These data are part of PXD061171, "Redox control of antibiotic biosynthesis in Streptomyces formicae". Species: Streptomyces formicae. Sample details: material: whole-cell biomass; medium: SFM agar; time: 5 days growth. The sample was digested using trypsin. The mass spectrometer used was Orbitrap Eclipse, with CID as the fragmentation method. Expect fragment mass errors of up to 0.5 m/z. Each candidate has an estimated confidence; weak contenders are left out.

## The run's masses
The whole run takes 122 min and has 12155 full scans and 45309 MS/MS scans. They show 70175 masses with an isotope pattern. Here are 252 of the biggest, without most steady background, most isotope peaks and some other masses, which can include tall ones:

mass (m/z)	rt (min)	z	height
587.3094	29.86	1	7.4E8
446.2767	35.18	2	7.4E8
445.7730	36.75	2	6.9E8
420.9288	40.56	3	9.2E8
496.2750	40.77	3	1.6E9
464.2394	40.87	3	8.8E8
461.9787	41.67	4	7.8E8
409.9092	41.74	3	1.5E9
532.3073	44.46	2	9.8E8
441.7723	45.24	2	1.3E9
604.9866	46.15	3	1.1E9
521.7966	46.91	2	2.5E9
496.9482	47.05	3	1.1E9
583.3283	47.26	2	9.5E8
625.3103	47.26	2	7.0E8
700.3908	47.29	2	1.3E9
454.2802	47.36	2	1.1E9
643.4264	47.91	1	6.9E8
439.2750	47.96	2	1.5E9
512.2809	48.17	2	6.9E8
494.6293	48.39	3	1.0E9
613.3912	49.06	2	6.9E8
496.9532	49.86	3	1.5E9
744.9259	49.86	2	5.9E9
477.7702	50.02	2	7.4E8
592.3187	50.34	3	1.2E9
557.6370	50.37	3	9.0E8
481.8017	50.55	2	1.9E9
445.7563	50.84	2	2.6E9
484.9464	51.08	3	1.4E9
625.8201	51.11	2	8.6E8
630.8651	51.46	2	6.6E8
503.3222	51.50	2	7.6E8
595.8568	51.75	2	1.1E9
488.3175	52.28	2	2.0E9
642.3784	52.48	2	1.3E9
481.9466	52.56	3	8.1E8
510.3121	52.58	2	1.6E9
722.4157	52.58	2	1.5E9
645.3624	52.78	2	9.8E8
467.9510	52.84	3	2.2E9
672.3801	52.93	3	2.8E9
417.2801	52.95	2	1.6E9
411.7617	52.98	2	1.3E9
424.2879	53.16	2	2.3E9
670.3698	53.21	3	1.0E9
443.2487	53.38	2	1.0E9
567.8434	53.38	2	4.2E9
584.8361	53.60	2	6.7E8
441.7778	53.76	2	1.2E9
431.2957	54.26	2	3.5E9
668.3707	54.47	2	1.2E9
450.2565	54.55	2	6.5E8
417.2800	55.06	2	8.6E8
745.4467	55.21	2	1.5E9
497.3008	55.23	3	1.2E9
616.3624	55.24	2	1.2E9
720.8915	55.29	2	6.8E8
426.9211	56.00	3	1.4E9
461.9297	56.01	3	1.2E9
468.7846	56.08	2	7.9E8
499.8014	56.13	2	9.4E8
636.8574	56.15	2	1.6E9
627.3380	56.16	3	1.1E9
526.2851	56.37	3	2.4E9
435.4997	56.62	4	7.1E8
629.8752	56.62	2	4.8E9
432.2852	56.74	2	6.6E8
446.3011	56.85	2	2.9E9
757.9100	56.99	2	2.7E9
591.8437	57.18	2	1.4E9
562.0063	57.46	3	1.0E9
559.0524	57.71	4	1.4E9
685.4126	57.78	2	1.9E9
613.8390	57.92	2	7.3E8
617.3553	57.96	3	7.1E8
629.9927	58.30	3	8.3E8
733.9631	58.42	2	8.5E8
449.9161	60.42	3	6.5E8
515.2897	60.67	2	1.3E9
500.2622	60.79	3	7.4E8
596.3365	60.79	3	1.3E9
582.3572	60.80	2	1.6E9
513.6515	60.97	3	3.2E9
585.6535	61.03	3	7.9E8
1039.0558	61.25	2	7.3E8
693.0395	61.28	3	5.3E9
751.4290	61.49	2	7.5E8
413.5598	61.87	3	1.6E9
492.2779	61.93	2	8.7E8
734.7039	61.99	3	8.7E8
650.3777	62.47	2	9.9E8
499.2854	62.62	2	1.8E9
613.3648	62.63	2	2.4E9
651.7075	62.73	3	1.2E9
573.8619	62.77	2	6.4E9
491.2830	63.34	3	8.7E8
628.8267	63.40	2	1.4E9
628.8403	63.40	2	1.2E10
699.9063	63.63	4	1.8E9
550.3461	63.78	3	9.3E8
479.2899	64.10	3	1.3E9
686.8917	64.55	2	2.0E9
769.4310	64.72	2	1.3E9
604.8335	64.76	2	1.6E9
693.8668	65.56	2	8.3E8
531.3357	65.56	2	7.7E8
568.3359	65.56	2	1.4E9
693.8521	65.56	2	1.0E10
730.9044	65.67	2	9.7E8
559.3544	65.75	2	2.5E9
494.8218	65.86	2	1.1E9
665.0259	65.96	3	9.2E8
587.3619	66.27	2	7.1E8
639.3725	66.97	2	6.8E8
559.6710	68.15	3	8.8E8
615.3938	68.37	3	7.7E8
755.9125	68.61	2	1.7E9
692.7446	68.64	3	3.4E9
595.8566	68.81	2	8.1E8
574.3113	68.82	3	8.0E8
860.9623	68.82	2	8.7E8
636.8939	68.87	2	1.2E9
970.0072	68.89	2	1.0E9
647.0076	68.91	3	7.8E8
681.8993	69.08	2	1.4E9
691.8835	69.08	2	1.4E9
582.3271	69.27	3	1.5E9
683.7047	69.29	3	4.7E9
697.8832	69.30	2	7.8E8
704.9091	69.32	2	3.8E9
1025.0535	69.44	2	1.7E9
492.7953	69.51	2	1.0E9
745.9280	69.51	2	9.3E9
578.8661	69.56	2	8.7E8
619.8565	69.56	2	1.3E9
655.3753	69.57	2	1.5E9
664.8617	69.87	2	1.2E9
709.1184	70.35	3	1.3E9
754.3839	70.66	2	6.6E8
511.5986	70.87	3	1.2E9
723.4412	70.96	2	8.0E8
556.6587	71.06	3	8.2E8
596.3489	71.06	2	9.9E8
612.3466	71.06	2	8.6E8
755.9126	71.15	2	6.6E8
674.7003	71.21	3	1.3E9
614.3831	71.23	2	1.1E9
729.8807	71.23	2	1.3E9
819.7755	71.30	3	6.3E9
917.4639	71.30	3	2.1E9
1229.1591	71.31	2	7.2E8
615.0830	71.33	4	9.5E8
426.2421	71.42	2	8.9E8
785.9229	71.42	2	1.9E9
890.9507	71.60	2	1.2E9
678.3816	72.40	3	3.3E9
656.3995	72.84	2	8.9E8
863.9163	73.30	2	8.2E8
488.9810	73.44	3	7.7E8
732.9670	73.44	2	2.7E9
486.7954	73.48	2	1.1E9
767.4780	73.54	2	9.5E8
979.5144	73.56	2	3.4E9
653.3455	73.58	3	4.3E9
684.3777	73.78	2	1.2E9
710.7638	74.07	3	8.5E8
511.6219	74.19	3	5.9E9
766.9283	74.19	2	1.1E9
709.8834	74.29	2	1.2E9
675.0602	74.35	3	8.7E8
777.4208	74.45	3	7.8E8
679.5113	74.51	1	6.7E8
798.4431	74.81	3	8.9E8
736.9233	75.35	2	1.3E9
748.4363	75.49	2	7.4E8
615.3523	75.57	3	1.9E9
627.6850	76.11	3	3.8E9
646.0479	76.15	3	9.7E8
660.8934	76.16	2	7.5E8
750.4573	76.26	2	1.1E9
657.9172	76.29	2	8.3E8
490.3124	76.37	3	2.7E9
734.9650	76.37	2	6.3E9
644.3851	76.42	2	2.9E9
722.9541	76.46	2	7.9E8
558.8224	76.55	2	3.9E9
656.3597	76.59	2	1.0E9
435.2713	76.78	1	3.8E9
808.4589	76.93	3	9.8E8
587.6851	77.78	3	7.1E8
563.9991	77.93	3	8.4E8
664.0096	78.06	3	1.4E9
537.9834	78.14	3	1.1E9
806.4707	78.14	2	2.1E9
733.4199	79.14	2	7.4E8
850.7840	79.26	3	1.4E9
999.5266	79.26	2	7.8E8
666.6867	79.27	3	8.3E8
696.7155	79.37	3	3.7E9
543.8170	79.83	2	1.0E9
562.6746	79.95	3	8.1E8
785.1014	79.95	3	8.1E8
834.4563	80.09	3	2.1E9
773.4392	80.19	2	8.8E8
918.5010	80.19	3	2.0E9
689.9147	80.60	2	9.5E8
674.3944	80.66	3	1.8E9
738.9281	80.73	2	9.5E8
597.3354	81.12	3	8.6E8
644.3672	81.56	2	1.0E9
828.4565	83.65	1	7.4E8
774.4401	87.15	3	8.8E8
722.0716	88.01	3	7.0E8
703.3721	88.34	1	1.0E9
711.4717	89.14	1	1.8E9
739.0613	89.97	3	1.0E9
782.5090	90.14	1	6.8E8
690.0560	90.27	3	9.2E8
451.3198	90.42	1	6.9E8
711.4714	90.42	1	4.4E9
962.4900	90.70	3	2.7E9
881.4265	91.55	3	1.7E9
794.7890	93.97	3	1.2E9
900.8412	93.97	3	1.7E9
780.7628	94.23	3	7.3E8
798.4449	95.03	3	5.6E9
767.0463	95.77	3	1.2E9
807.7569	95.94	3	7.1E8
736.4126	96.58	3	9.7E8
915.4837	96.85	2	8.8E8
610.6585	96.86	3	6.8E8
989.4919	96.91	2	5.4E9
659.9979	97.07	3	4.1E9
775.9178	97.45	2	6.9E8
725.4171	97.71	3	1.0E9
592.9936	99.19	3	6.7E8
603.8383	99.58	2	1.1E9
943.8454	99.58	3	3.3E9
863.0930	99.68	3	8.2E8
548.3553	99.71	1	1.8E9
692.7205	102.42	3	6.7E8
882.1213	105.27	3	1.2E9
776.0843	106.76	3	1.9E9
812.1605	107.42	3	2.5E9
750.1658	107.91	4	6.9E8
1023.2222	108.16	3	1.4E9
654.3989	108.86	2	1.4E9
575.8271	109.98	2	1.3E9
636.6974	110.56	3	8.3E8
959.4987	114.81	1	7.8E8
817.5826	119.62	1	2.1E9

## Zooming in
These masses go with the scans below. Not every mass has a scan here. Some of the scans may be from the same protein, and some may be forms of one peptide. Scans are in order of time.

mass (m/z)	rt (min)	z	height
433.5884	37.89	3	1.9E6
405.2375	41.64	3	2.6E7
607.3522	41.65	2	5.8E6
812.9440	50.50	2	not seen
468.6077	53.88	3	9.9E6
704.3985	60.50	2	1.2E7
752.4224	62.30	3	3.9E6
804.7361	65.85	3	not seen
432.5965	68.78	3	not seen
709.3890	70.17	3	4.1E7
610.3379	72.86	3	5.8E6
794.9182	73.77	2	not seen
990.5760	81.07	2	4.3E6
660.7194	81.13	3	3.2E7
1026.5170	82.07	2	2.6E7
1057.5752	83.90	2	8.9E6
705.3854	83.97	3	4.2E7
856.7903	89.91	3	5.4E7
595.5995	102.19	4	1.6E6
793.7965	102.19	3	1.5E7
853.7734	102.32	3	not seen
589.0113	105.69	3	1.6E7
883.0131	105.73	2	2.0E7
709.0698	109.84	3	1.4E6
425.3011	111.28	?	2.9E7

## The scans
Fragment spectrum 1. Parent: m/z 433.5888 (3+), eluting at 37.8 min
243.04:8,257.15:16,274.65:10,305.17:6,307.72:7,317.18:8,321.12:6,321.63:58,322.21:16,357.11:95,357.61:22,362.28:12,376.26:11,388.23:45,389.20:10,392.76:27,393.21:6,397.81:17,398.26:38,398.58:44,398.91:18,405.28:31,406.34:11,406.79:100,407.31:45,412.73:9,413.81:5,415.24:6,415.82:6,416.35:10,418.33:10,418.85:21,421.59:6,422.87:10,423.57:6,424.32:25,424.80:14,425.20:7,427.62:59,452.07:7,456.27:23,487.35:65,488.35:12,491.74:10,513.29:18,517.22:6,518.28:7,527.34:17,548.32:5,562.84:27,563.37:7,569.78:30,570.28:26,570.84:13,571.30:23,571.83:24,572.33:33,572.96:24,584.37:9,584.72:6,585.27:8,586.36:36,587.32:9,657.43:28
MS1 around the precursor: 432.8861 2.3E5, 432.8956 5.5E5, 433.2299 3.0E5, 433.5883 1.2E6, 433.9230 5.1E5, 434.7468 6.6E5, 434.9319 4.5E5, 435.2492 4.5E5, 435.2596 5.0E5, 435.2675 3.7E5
Candidate: (tmtpro)-AHEAVVAAAR
Certainty: 0.99
Annotated peaks: b2^2+ = 257.15 | y3 = 317.18 | b3^2+ = 321.63 | b4^2+ = 357.11 | b1 = 376.26 | y4 = 388.23 | y4 isotope = 389.20 | b5^2+ = 406.79 | precursor-H2O^3+ = 427.62 | b6^2+ = 456.27 | y5 = 487.35 | y5 isotope = 488.35 | b7^2+ = 491.74 | b2 = 513.29 | b8^2+ = 527.34 | b9^2+ = 562.84 | y6 = 586.36 | y6 isotope = 587.32 | y7 = 657.43

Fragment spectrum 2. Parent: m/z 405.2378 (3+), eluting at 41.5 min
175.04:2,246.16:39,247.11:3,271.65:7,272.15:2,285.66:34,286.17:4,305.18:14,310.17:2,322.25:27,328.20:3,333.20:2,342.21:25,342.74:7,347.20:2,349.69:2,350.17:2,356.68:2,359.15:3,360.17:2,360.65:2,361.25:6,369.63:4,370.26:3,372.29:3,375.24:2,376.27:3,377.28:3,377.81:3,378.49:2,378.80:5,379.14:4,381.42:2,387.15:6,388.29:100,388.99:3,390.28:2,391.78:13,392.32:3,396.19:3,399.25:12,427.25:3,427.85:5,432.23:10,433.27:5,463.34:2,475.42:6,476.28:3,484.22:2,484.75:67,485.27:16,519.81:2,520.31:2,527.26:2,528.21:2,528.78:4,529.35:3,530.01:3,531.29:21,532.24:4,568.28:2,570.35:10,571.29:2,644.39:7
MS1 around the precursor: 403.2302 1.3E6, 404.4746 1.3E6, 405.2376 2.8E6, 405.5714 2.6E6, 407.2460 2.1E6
Candidate: (tmtpro)-AGHLVADAR
Certainty: 0.99
Annotated peaks: y1 = 175.04 | y2 = 246.16 | b3^2+ = 285.66 | b4^2+ = 342.21 | y3 = 361.25 | b1 = 376.27 | precursor-H2O^3+ = 399.25 | b6^2+ = 427.25 | y4 = 432.23 | b7^2+ = 484.75 | b8^2+ = 520.31 | y5 = 531.29 | y5 isotope = 532.24 | b3 = 570.35 | b3 isotope = 571.29 | y6 = 644.39

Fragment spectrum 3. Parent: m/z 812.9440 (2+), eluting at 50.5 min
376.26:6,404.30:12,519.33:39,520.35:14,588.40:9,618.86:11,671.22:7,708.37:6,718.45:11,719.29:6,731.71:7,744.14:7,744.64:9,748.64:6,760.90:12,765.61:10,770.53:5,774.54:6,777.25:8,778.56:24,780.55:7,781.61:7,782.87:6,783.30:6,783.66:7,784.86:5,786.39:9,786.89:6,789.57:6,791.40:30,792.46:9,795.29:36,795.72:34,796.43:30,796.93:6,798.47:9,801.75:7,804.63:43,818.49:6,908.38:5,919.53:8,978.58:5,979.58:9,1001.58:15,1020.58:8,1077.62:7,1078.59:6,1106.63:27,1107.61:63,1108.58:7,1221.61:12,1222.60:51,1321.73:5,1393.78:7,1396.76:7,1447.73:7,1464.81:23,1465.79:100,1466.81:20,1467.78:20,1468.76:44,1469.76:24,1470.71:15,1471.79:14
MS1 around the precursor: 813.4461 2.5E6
Candidate: (tmtpro)-VDSTTVAVNASTR
Certainty: 0.50
Annotated peaks: a1 = 376.26 | b1 = 404.30 | b2 = 519.33 | b2 isotope = 520.35 | b3-H2O = 588.40 | y7 = 718.45 | y7 isotope = 719.29 | a5 = 780.55 | b5-NH3 = 791.40 | b5-NH3 isotope = 792.46 | b7 = 978.58 | y10-H2O = 1001.58 | b8 = 1077.62 | y11 = 1106.63 | y12 = 1221.61 | a11 = 1321.73

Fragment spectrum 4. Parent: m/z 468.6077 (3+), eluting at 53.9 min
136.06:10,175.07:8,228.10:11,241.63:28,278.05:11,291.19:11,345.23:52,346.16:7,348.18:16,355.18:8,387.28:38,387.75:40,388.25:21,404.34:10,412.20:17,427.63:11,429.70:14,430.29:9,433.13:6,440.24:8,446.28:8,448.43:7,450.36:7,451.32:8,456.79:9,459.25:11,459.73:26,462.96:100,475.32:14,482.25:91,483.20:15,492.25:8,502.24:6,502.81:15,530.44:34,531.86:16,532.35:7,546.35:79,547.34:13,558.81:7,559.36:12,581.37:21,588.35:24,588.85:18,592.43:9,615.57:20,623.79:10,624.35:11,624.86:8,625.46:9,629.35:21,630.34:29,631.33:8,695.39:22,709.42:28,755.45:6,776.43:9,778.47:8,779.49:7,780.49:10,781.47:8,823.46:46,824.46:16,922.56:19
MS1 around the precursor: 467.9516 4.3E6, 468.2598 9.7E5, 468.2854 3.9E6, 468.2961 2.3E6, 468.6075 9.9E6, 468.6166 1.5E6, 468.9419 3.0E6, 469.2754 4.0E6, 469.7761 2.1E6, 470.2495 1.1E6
Candidate: (tmtpro)-VAAYNVHGLR
Certainty: 0.99
Annotated peaks: Imm-Y = 136.06 | y1 = 175.07 | y4^2+ = 241.63 | y5^2+ = 291.19 | y3 = 345.23 | y6^2+ = 348.18 | b4^2+ = 355.18 | b1 = 404.34 | b5^2+ = 412.20 | y7^2+ = 429.70 | precursor-H2O^3+ = 462.96 | b2 = 475.32 | y4 = 482.25 | y4 isotope = 483.20 | b7^2+ = 530.44 | b3 = 546.35 | b3 isotope = 547.34 | b8^2+ = 558.81 | y5 = 581.37 | b9^2+ = 615.57 | y6 = 695.39 | b4 = 709.42 | b5 = 823.46 | b5 isotope = 824.46 | b6 = 922.56

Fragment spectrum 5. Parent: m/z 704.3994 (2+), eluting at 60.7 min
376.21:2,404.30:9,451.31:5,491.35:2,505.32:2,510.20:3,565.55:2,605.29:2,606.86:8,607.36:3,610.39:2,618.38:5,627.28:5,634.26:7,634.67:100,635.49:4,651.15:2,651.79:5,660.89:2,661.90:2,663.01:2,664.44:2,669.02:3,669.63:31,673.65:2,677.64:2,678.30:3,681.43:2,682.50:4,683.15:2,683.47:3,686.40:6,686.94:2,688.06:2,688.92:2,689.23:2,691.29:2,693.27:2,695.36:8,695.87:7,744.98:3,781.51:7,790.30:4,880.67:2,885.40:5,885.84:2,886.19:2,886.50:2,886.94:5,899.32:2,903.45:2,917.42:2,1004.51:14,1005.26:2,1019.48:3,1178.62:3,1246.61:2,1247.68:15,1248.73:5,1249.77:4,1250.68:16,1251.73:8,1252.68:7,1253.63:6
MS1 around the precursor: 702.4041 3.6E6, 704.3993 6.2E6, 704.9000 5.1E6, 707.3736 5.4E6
Candidate: (tmtpro)-VTLYPSNGPR
Certainty: 0.90
Annotated peaks: a1 = 376.21 | b1 = 404.30 | b2 = 505.32 | b3 = 618.38 | y6 = 627.28 | precursor-H2O^2+ = 695.36 | b4 = 781.51 | y7 = 790.30 | y8-H2O = 885.40 | y8 = 903.45 | y9 = 1004.51

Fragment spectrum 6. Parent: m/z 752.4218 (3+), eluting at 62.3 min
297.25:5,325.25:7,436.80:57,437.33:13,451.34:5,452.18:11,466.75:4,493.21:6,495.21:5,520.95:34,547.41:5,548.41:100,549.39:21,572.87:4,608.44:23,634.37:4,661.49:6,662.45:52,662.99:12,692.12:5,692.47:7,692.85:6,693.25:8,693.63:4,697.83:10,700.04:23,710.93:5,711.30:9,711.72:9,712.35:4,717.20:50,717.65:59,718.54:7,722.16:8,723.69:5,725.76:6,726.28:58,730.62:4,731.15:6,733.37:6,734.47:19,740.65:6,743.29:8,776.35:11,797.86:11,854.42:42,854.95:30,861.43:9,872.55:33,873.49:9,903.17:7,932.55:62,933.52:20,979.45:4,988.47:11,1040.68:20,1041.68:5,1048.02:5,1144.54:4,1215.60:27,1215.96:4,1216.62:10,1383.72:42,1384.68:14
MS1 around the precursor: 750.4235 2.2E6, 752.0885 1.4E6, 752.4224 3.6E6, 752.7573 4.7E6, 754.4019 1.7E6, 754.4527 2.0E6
Candidate: (tmtpro)-TGETPAAPDAPAPGGLPK(tmtpro)
Certainty: 0.99
Annotated peaks: y6^2+ = 436.80 | y1 = 451.34 | y8^2+ = 520.95 | y2 = 548.41 | y2 isotope = 549.39 | b9^2+ = 572.87 | b10^2+ = 608.44 | y3 = 661.49 | y11^2+ = 662.45 | b12^2+ = 692.47 | b4 = 693.25 | y12^2+ = 697.83 | y13^2+ = 733.37 | b15^2+ = 797.86 | b16^2+ = 854.42 | b6 = 861.43 | y6 = 872.55 | y6 isotope = 873.49 | b17^2+ = 903.17 | b7 = 932.55 | b7 isotope = 933.52 | y8 = 1040.68 | y8 isotope = 1041.68 | b9 = 1144.54 | b10 = 1215.60 | b12 = 1383.72 | b12 isotope = 1384.68

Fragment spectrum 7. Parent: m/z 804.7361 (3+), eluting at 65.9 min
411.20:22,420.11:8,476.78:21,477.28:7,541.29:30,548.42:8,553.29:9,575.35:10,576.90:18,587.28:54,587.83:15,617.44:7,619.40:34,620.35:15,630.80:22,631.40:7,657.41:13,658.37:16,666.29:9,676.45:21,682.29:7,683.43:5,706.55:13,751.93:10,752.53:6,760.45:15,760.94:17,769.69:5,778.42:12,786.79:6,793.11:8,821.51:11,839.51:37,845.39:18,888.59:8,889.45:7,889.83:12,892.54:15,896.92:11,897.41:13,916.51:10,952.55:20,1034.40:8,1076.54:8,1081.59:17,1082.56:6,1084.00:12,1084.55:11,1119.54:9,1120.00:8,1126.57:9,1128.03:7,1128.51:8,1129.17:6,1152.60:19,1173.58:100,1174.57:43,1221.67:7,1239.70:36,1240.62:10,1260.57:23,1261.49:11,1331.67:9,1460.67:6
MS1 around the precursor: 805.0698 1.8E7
Candidate: (tmtpro)-QAATYLEASPC(cam)AYEHAVAR
Certainty: 0.99
Annotated peaks: y5 = 553.29 | b3 = 575.35 | y10^2+ = 587.28 | y11^2+ = 630.80 | y12-H2O^2+ = 657.41 | b4-H2O = 658.37 | y12^2+ = 666.29 | b4 = 676.45 | y6 = 682.29 | y14-H2O^2+ = 778.42 | b5-H2O = 821.51 | b5 = 839.51 | y7 = 845.39 | y8 = 916.51 | b6 = 952.55 | b16^2+ = 1034.40 | y9 = 1076.54 | b7 = 1081.59 | b7 isotope = 1082.56 | b17^2+ = 1084.00 | b18^2+ = 1119.54 | b8 = 1152.60 | y10 = 1173.58 | y10 isotope = 1174.57 | b9-H2O = 1221.67 | b9 = 1239.70 | b9 isotope = 1240.62 | y11 = 1260.57 | y11 isotope = 1261.49 | y12 = 1331.67 | y13 = 1460.67

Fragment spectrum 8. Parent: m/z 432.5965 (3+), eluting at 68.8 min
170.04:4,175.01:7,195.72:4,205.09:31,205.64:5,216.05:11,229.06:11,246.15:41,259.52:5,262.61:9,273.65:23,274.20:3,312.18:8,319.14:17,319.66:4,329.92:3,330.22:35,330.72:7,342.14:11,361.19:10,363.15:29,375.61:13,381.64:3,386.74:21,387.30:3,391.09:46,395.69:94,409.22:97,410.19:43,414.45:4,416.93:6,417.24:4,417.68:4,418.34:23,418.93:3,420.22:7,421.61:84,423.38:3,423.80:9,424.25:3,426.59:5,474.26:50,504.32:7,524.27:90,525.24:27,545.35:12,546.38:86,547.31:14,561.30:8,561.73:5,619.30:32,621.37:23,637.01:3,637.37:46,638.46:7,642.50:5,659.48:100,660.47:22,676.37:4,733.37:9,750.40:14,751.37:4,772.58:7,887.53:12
Candidate: (tmtpro)-LQLLDPHR
Certainty: 0.99
Annotated peaks: y3^2+ = 205.09 | y4^2+ = 262.61 | y2 = 312.18 | y5^2+ = 319.14 | y6^2+ = 375.61 | b4^2+ = 386.74 | y3 = 409.22 | b1 = 418.34 | y4 = 524.27 | y4 isotope = 525.24 | b2 = 546.38 | b2 isotope = 547.31 | b7^2+ = 561.30 | y5 = 637.37 | y5 isotope = 638.46 | b3-NH3 = 642.50 | b3 = 659.48 | b3 isotope = 660.47 | y6 = 750.40 | y6 isotope = 751.37 | b4 = 772.58 | b5 = 887.53

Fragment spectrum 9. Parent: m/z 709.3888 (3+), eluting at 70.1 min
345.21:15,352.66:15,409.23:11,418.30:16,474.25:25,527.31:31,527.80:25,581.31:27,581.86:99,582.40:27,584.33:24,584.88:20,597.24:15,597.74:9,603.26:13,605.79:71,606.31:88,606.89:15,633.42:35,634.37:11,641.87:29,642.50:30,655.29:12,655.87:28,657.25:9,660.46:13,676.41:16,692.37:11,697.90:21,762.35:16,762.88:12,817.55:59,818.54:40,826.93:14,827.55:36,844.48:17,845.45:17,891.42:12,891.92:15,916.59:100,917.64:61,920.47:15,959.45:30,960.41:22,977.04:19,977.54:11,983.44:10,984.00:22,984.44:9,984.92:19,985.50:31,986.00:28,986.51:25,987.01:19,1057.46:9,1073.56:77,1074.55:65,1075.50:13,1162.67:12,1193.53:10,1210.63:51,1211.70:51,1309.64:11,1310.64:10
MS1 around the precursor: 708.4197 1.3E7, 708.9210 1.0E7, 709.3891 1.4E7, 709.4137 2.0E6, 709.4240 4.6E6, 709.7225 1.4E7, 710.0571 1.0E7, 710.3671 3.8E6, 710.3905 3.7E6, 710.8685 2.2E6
Candidate: (tmtpro)-LSQALVHNDQLEEGLR
Certainty: 0.99
Annotated peaks: y3 = 345.21 | b1 = 418.30 | y4 = 474.25 | b7^2+ = 527.31 | b8^2+ = 584.33 | y5 = 603.26 | y10^2+ = 605.79 | b3 = 633.42 | b3 isotope = 634.37 | b9^2+ = 641.87 | y11^2+ = 655.29 | b11^2+ = 762.35 | b5 = 817.55 | b5 isotope = 818.54 | b12^2+ = 826.93 | y7 = 844.48 | b13^2+ = 891.42 | b6 = 916.59 | b6 isotope = 917.64 | b14^2+ = 920.47 | y8 = 959.45 | y8 isotope = 960.41 | y9 = 1073.56 | y9 isotope = 1074.55 | y10 = 1210.63 | y11 = 1309.64 | y11 isotope = 1310.64

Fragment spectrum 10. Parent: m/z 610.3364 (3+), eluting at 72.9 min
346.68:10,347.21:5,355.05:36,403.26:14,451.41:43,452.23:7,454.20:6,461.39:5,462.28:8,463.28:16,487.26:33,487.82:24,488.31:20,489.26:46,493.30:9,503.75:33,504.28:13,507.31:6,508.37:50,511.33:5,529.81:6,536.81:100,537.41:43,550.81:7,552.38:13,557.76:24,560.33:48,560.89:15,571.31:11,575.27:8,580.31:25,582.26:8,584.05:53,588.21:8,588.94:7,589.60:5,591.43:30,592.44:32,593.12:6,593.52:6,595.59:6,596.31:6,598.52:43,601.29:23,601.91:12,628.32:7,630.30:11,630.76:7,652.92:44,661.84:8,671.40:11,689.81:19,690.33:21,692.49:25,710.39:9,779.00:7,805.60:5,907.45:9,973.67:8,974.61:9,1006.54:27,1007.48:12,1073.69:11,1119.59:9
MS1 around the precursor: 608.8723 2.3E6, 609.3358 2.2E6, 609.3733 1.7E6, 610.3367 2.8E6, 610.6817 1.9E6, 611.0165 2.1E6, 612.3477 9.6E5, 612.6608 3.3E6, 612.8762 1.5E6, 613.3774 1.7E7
Candidate: (tmtpro)-EGDDWVITGTK(tmtpro)
Certainty: 0.99
Annotated peaks: y1 = 451.41 | y1 isotope = 452.23 | b5^2+ = 454.20 | a2 = 463.28 | b6^2+ = 503.75 | y2 = 552.38 | b7^2+ = 560.33 | b3-H2O = 588.21 | y3-H2O = 591.43 | b8-H2O^2+ = 601.91 | b9-H2O^2+ = 630.30 | y4-H2O = 692.49 | y4 = 710.39 | y5-H2O = 805.60 | b5 = 907.45 | b6 = 1006.54 | b6 isotope = 1007.48 | b7 = 1119.59

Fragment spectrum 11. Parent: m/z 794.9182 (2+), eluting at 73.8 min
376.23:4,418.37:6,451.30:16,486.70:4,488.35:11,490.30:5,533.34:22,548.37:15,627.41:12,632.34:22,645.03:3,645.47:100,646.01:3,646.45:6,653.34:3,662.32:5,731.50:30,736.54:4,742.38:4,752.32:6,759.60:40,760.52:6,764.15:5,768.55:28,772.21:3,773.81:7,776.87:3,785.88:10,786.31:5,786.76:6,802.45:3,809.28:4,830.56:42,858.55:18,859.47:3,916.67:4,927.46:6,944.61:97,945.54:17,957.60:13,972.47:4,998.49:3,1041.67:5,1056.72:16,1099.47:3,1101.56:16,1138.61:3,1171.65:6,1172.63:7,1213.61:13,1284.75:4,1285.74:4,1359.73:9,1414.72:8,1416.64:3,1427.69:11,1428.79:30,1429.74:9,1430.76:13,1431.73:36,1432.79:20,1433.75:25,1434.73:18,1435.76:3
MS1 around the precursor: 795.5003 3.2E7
Candidate: (tmtpro)-ANTAFYEALER
Certainty: 0.99
Annotated peaks: b1 = 376.23 | y4 = 488.35 | b2 = 490.30 | b4-NH3 = 645.47 | b4 = 662.32 | precursor-H2O^2+ = 785.88 | b5 = 809.28 | y7 = 927.46 | b6 = 972.47 | y8 = 998.49 | y9 = 1099.47 | b7 = 1101.56 | b8 = 1172.63 | y10 = 1213.61 | b10 = 1414.72

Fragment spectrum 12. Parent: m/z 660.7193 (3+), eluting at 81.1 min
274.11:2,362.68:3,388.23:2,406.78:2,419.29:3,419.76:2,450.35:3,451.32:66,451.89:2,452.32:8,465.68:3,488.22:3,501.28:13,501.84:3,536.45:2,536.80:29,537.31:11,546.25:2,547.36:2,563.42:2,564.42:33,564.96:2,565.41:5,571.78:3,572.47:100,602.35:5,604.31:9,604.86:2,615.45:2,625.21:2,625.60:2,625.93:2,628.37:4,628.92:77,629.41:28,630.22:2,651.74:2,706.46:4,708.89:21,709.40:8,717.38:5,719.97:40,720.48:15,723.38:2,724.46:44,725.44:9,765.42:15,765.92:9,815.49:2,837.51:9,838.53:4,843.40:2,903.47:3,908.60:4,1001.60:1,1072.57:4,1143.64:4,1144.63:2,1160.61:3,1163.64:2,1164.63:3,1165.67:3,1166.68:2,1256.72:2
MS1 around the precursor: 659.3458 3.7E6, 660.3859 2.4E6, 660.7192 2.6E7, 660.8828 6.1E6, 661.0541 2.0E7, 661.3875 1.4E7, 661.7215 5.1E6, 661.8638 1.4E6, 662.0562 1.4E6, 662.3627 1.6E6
Candidate: (tmtpro)-PNVTVDAAALC(cam)LK(tmtpro)
Certainty: 0.99
Annotated peaks: y3^2+ = 362.68 | y4^2+ = 419.29 | y1 = 451.32 | b6^2+ = 465.68 | b7^2+ = 501.28 | b8^2+ = 536.80 | y2 = 564.42 | b9^2+ = 572.47 | b10^2+ = 628.92 | y3-H2O = 706.46 | b11^2+ = 708.89 | y3 = 724.46 | y3 isotope = 725.44 | b12^2+ = 765.42 | b5 = 815.49 | y4 = 837.51 | y4 isotope = 838.53 | y5 = 908.60 | b7 = 1001.60 | b8 = 1072.57 | b9 = 1143.64 | b9 isotope = 1144.63 | b10 = 1256.72

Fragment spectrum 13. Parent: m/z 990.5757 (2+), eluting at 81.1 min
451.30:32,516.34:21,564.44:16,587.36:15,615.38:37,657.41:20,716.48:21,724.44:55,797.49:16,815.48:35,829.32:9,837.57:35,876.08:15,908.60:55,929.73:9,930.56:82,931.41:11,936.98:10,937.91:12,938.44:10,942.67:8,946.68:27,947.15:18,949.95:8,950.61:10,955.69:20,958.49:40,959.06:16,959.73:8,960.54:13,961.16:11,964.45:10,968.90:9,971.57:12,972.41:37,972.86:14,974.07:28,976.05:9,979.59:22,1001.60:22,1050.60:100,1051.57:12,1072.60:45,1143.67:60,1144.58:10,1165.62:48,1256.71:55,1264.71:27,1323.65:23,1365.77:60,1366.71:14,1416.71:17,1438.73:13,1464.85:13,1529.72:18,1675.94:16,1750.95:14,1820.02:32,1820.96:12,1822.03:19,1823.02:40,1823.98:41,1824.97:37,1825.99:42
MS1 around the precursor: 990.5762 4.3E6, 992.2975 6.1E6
Same neutral mass as scan 12, in a different charge state and at about the same time. The peaks in common include scan 12's b8, b9, b10, y1, y2, y3, y4 and y5.
Candidate: (tmtpro)-PNVTVDAAALC(cam)LK(tmtpro)
Certainty: 0.99
Annotated peaks: y1 = 451.30 | b2 = 516.34 | y2 = 564.44 | a3 = 587.36 | b3 = 615.38 | b4 = 716.48 | y3 = 724.44 | b5-H2O = 797.49 | b5 = 815.48 | y4 = 837.57 | y5 = 908.60 | b6 = 930.56 | b6 isotope = 931.41 | y6 = 979.59 | b7 = 1001.60 | y7 = 1050.60 | y7 isotope = 1051.57 | b8 = 1072.60 | b9 = 1143.67 | b9 isotope = 1144.58 | y8 = 1165.62 | b10 = 1256.71 | y9 = 1264.71 | y10 = 1365.77 | y10 isotope = 1366.71 | b11 = 1416.71 | y11 = 1464.85 | b12 = 1529.72

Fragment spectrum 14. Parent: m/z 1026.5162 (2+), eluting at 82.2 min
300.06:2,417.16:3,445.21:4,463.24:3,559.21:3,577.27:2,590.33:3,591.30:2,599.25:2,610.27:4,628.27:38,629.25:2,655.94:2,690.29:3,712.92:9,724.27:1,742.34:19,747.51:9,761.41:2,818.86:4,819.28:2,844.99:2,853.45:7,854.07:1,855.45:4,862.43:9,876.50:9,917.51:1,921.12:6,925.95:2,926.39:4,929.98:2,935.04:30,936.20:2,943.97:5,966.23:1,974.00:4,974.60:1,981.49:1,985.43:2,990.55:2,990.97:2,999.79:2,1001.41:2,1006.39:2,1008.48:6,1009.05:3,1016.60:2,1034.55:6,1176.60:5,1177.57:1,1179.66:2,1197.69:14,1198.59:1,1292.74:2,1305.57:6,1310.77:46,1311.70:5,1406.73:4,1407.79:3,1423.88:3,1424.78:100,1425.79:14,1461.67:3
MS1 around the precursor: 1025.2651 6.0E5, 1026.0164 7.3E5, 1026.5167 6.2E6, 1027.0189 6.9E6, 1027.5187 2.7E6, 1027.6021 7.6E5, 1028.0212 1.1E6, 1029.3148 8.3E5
Candidate: unassigned

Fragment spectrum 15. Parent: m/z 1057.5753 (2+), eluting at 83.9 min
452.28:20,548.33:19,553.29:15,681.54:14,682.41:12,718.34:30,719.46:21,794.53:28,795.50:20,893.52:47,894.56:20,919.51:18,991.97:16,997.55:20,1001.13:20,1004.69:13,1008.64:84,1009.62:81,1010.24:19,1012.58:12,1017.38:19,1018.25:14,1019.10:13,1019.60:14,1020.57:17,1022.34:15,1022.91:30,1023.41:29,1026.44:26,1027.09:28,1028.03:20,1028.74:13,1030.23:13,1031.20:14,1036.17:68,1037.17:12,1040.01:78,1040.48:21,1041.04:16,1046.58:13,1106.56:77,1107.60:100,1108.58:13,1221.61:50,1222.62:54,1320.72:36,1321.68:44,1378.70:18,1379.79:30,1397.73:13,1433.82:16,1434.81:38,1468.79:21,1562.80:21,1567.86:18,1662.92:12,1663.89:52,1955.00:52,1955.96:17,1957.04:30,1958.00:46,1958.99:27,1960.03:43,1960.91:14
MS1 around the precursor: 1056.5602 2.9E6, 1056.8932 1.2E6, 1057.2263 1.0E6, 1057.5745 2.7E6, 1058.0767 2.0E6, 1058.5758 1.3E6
Candidate: (tmtpro)-FTQLVDSTTVAVNASTR
Certainty: 0.99
Annotated peaks: b1 = 452.28 | y5 = 548.33 | b2 = 553.29 | y7 = 718.34 | b4 = 794.53 | b5 = 893.52 | b5 isotope = 894.56 | b6 = 1008.64 | y10 = 1019.60 | y11 = 1106.56 | y12 = 1221.61 | y13 = 1320.72 | b10-H2O = 1378.70 | b10-NH3 = 1379.79 | y14 = 1433.82 | y16 or b13-H2O = 1662.92 | b13-NH3 = 1663.89

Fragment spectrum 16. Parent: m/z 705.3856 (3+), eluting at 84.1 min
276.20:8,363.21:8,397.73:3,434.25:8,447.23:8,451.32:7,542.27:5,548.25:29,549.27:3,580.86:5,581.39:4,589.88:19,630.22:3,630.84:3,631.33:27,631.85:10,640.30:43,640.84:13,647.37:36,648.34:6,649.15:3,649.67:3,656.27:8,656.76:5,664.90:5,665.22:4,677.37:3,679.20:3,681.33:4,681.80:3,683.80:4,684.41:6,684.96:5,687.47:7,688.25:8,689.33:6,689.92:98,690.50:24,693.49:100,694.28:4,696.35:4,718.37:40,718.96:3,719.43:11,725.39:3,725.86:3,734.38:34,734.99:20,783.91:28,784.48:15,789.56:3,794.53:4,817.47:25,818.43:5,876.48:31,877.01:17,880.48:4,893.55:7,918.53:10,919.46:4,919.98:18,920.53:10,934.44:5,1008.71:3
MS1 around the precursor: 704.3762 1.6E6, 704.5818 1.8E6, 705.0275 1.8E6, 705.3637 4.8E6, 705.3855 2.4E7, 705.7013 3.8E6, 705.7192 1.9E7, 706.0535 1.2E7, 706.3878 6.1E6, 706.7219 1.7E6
The same neutral mass as scan 15, in a different charge state and at about the same time. The peaks in common include scan 15's b4, b5, b6, y5 and y7.
Candidate: (tmtpro)-FTQLVDSTTVAVNASTR
Certainty: 0.99
Annotated peaks: y2 = 276.20 | y3 = 363.21 | y4 = 434.25 | y5 = 548.25 | y5 isotope = 549.27 | b8-H2O^2+ = 589.88 | b9-H2O^2+ = 640.30 | y6 = 647.37 | y6 isotope = 648.34 | b3 = 681.33 | b10-H2O^2+ = 689.92 | y7 = 718.37 | b11^2+ = 734.38 | b12^2+ = 783.91 | b4 = 794.53 | y8 = 817.47 | y8 isotope = 818.43 | b14^2+ = 876.48 | b5 = 893.55 | y9 = 918.53 | y9 isotope = 919.46 | b15^2+ = 919.98 | b6 = 1008.71

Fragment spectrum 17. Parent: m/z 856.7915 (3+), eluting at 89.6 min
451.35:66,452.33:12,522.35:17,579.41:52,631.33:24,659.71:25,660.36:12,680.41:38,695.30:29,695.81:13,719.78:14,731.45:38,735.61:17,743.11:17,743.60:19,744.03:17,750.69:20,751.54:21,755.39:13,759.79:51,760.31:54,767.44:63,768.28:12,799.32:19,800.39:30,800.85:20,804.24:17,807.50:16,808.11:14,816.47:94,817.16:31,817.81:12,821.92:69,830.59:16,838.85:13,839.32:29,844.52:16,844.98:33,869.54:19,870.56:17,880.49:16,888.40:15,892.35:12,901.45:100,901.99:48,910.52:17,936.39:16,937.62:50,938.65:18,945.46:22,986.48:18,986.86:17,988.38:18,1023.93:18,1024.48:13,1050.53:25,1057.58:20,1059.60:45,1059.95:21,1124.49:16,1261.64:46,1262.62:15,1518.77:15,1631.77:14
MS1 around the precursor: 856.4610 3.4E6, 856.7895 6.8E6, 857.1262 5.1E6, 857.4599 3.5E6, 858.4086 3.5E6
Candidate: (tmtpro)-FTDGGQFGFGAEIGISTQK(tmtpro)
Certainty: 0.99
Annotated peaks: y1 = 451.35 | y2 = 579.41 | b9^2+ = 631.33 | b10^2+ = 659.71 | y3 = 680.41 | b11^2+ = 695.30 | b12^2+ = 760.31 | y4 = 767.44 | y4 isotope = 768.28 | b13-H2O^2+ = 807.50 | b13^2+ = 816.47 | b14^2+ = 844.98 | y5 = 880.49 | b15^2+ = 901.45 | b6 = 910.52 | y6 = 937.62 | y6 isotope = 938.65 | b16^2+ = 945.46 | b17-H2O^2+ = 986.48 | b7 = 1057.58 | b9 = 1261.64 | b9 isotope = 1262.62 | b12 = 1518.77 | b13 = 1631.77

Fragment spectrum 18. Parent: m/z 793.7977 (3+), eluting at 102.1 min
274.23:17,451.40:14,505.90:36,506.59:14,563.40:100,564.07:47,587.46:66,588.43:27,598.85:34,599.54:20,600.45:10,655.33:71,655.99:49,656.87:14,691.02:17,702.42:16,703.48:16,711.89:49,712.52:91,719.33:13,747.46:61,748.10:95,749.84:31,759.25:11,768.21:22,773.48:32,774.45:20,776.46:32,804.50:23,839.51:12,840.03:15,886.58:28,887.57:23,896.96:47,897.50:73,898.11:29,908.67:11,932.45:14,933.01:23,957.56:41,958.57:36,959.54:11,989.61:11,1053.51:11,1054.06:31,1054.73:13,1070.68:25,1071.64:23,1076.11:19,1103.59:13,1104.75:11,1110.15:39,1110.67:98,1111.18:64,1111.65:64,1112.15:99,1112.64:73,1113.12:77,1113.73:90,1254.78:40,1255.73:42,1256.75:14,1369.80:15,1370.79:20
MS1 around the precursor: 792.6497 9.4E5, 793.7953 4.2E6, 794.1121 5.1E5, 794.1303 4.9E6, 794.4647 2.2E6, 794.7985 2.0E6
Candidate: (tmtpro)-SAK(tmtpro)DDALLAIADALEVR
Certainty: 0.99
Annotated peaks: y2 = 274.23 | b4^2+ = 505.90 | b5^2+ = 563.40 | y5 = 587.46 | y5 isotope = 588.43 | b6^2+ = 598.85 | b7^2+ = 655.33 | y6 = 702.42 | b8^2+ = 711.89 | b9^2+ = 747.46 | y7 = 773.48 | y7 isotope = 774.45 | b11^2+ = 839.51 | y8 = 886.58 | b12^2+ = 897.50 | b13^2+ = 933.01 | y9 = 957.56 | b15^2+ = 1054.06 | y10 = 1070.68 | b16^2+ = 1103.59 | y12 = 1254.78 | y13 = 1369.80

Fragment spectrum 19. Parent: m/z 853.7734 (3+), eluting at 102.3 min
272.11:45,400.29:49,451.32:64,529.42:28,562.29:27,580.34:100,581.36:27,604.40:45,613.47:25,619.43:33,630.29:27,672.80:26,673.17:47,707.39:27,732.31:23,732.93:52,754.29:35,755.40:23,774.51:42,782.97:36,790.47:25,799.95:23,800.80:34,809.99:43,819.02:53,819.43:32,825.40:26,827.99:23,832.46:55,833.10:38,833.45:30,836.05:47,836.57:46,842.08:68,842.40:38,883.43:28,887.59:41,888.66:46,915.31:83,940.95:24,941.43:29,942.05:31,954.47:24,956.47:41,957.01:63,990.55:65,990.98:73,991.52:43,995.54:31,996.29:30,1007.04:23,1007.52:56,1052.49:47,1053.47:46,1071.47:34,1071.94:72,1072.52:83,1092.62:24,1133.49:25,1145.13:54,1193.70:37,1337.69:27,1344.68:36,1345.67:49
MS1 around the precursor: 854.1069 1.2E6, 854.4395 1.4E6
Candidate: (tmtpro)-WLGLLGGDLDYGYTTTEQPR
Certainty: 0.99
Annotated peaks: y2 = 272.11 | y3 = 400.29 | y4 = 529.42 | b2 = 604.40 | y5 = 630.29 | b10^2+ = 673.17 | b11^2+ = 754.29 | b4 = 774.51 | b12^2+ = 782.97 | y15-H2O^2+ = 827.99 | y7 = 832.46 | b5 = 887.59 | b14^2+ = 915.31 | y17-H2O^2+ = 940.95 | b15-H2O^2+ = 956.47 | y8 = 995.54 | b16-H2O^2+ = 1007.04 | y9 = 1052.49 | b10 = 1344.68

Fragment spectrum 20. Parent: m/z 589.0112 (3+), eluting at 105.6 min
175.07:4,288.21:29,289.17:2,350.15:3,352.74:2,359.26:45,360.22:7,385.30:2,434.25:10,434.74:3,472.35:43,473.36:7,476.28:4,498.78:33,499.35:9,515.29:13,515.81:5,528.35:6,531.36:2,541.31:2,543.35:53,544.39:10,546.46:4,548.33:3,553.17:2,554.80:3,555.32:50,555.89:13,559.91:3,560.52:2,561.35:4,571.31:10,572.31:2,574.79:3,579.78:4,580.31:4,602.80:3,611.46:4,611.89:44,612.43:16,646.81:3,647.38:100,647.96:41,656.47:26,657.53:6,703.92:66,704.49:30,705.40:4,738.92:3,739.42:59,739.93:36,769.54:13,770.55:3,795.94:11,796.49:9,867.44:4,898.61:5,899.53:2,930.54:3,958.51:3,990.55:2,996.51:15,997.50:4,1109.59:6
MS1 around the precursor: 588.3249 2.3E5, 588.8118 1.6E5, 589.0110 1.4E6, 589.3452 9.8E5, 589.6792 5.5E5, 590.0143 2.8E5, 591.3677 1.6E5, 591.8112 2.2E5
Candidate: (tmtpro)-GEGVGYELLALALR
Certainty: 0.99
Annotated peaks: y1 = 175.07 | y2 = 288.21 | y3 = 359.26 | y3 isotope = 360.22 | b6^2+ = 434.25 | y4 = 472.35 | b7^2+ = 498.78 | y9^2+ = 531.36 | y5 = 543.35 | y5 isotope = 544.39 | b3 = 548.33 | b8^2+ = 555.32 | y10^2+ = 559.91 | b9-H2O^2+ = 602.80 | b9^2+ = 611.89 | b4 or b10^2+ = 647.38 | y6 = 656.47 | y6 isotope = 657.53 | b11^2+ = 703.92 | b5 = 704.49 | b5 isotope = 705.40 | b12^2+ = 739.42 | y7 = 769.54 | y7 isotope = 770.55 | b13^2+ = 795.94 | b6 = 867.44 | y8 = 898.61 | y8 isotope = 899.53 | b7 = 996.51 | b7 isotope = 997.50 | b8 = 1109.59

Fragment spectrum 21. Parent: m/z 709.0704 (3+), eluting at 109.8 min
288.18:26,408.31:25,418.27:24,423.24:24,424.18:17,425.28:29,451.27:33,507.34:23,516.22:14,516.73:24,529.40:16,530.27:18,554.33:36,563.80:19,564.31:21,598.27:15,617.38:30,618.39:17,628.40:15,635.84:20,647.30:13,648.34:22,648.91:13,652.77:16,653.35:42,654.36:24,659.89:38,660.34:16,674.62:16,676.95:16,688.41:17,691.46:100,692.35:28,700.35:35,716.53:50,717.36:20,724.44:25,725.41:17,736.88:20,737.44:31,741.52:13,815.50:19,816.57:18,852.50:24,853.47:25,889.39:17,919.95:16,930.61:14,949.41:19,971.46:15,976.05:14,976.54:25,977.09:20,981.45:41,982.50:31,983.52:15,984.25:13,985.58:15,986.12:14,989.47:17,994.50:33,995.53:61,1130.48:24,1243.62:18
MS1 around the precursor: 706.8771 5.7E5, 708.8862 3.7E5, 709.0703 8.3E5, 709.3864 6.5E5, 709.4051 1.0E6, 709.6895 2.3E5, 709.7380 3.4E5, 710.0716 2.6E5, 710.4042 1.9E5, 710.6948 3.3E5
Candidate: (tmtpro)-IAAGVVDTLEQAVEHIR
Certainty: 0.99
Annotated peaks: y2 = 288.18 | y3-NH3 or b6^2+ = 408.31 | b1 = 418.27 | y3 = 425.28 | b8-H2O^2+ = 507.34 | b8^2+ = 516.22 | y4 = 554.33 | b9-H2O^2+ = 563.80 | y10^2+ = 598.27 | b4 = 617.38 | b10-H2O^2+ = 628.40 | y5 = 653.35 | y5 isotope = 654.36 | b5 = 716.53 | b5 isotope = 717.36 | y6 = 724.44 | b12^2+ = 736.88 | b6 = 815.50 | y7 = 852.50 | b7 = 930.61 | b16^2+ = 976.54 | y8 = 981.45 | y8 isotope = 982.50

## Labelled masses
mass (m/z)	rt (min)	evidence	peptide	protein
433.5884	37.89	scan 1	(tmtpro)-AHEAVVAAAR	TPR repeat (A0A291QAG2)
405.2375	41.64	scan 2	(tmtpro)-AGHLVADAR	Cys-tRNA(Pro) deacylase YbaK (A0A291QKF2)
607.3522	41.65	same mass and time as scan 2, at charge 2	(tmtpro)-AGHLVADAR	Cys-tRNA(Pro) deacylase YbaK (A0A291QKF2)
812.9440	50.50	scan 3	(tmtpro)-VDSTTVAVNASTR (only a guess)	proA, if the peptide is right
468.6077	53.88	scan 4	(tmtpro)-VAAYNVHGLR	TPR repeat (A0A291QAG2)
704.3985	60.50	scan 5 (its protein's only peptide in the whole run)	(tmtpro)-VTLYPSNGPR	Tellurium resistance (A0ABY3WQJ6) (rests on one peptide)
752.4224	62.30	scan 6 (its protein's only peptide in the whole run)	(tmtpro)-TGETPAAPDAPAPGGLPK(tmtpro)	histidine kinase (A0A291QA92) (rests on one peptide)
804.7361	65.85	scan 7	(tmtpro)-QAATYLEASPC(cam)AYEHAVAR	Cys-tRNA(Pro) deacylase YbaK (A0A291QKF2)
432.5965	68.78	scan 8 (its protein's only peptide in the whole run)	(tmtpro)-LQLLDPHR	UDP-N-acetylglucosamine 1-carboxyvinyltransferase (A0A291QI05) (rests on one peptide)
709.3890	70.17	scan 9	(tmtpro)-LSQALVHNDQLEEGLR	Cys-tRNA(Pro) deacylase YbaK (A0A291QKF2)
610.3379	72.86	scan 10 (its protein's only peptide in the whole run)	(tmtpro)-EGDDWVITGTK(tmtpro)	Butyryl-CoA dehydrogenase (A0A291Q396) (rests on one peptide)
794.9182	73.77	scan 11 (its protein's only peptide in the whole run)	(tmtpro)-ANTAFYEALER	Alternative dihydrofolate reductase 3 (A0A291QDE8) (rests on one peptide)
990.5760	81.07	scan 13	(tmtpro)-PNVTVDAAALC(cam)LK(tmtpro)	proA
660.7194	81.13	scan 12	(tmtpro)-PNVTVDAAALC(cam)LK(tmtpro)	proA
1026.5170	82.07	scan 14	unassigned	-
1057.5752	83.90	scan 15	(tmtpro)-FTQLVDSTTVAVNASTR	proA
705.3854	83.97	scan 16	(tmtpro)-FTQLVDSTTVAVNASTR	proA
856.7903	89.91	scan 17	(tmtpro)-FTDGGQFGFGAEIGISTQK(tmtpro)	proA
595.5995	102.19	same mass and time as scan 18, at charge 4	(tmtpro)-SAK(tmtpro)DDALLAIADALEVR	proA
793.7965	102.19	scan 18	(tmtpro)-SAK(tmtpro)DDALLAIADALEVR	proA
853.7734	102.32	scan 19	(tmtpro)-WLGLLGGDLDYGYTTTEQPR	Choline dehydrogenase (A0A291QE08)
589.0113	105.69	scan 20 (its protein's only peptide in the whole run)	(tmtpro)-GEGVGYELLALALR	Nucleoside triphosphate pyrophosphohydrolase MazG (A0A291Q9W7) (rests on one peptide)
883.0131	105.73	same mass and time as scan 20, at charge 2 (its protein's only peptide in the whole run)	(tmtpro)-GEGVGYELLALALR	Nucleoside triphosphate pyrophosphohydrolase MazG (A0A291Q9W7) (rests on one peptide)
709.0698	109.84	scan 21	(tmtpro)-IAAGVVDTLEQAVEHIR	proA
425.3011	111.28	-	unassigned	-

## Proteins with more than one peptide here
- Scans 1 and 4: 2 peptides of TPR repeat (KY5_3498c, A0A291QAG2). These scans cover residues 117-126 and 544-553 of its 796 residues.
- Scans 2, 7 and 9: 3 peptides of Cys-tRNA(Pro) deacylase YbaK (KY5_7030, A0A291QKF2). These scans cover residues 484-499, 782-790 and 824-842 of its 883 residues.
- Scans 12, 13, 15, 16, 17, 18 and 21: 5 peptides of Gamma-glutamyl phosphate reductase (proA, A0A291Q8B3). These scans cover residues 36-52, 137-149, 332-348 and 369-404 of its 430 residues. Scan 3 may belong here too.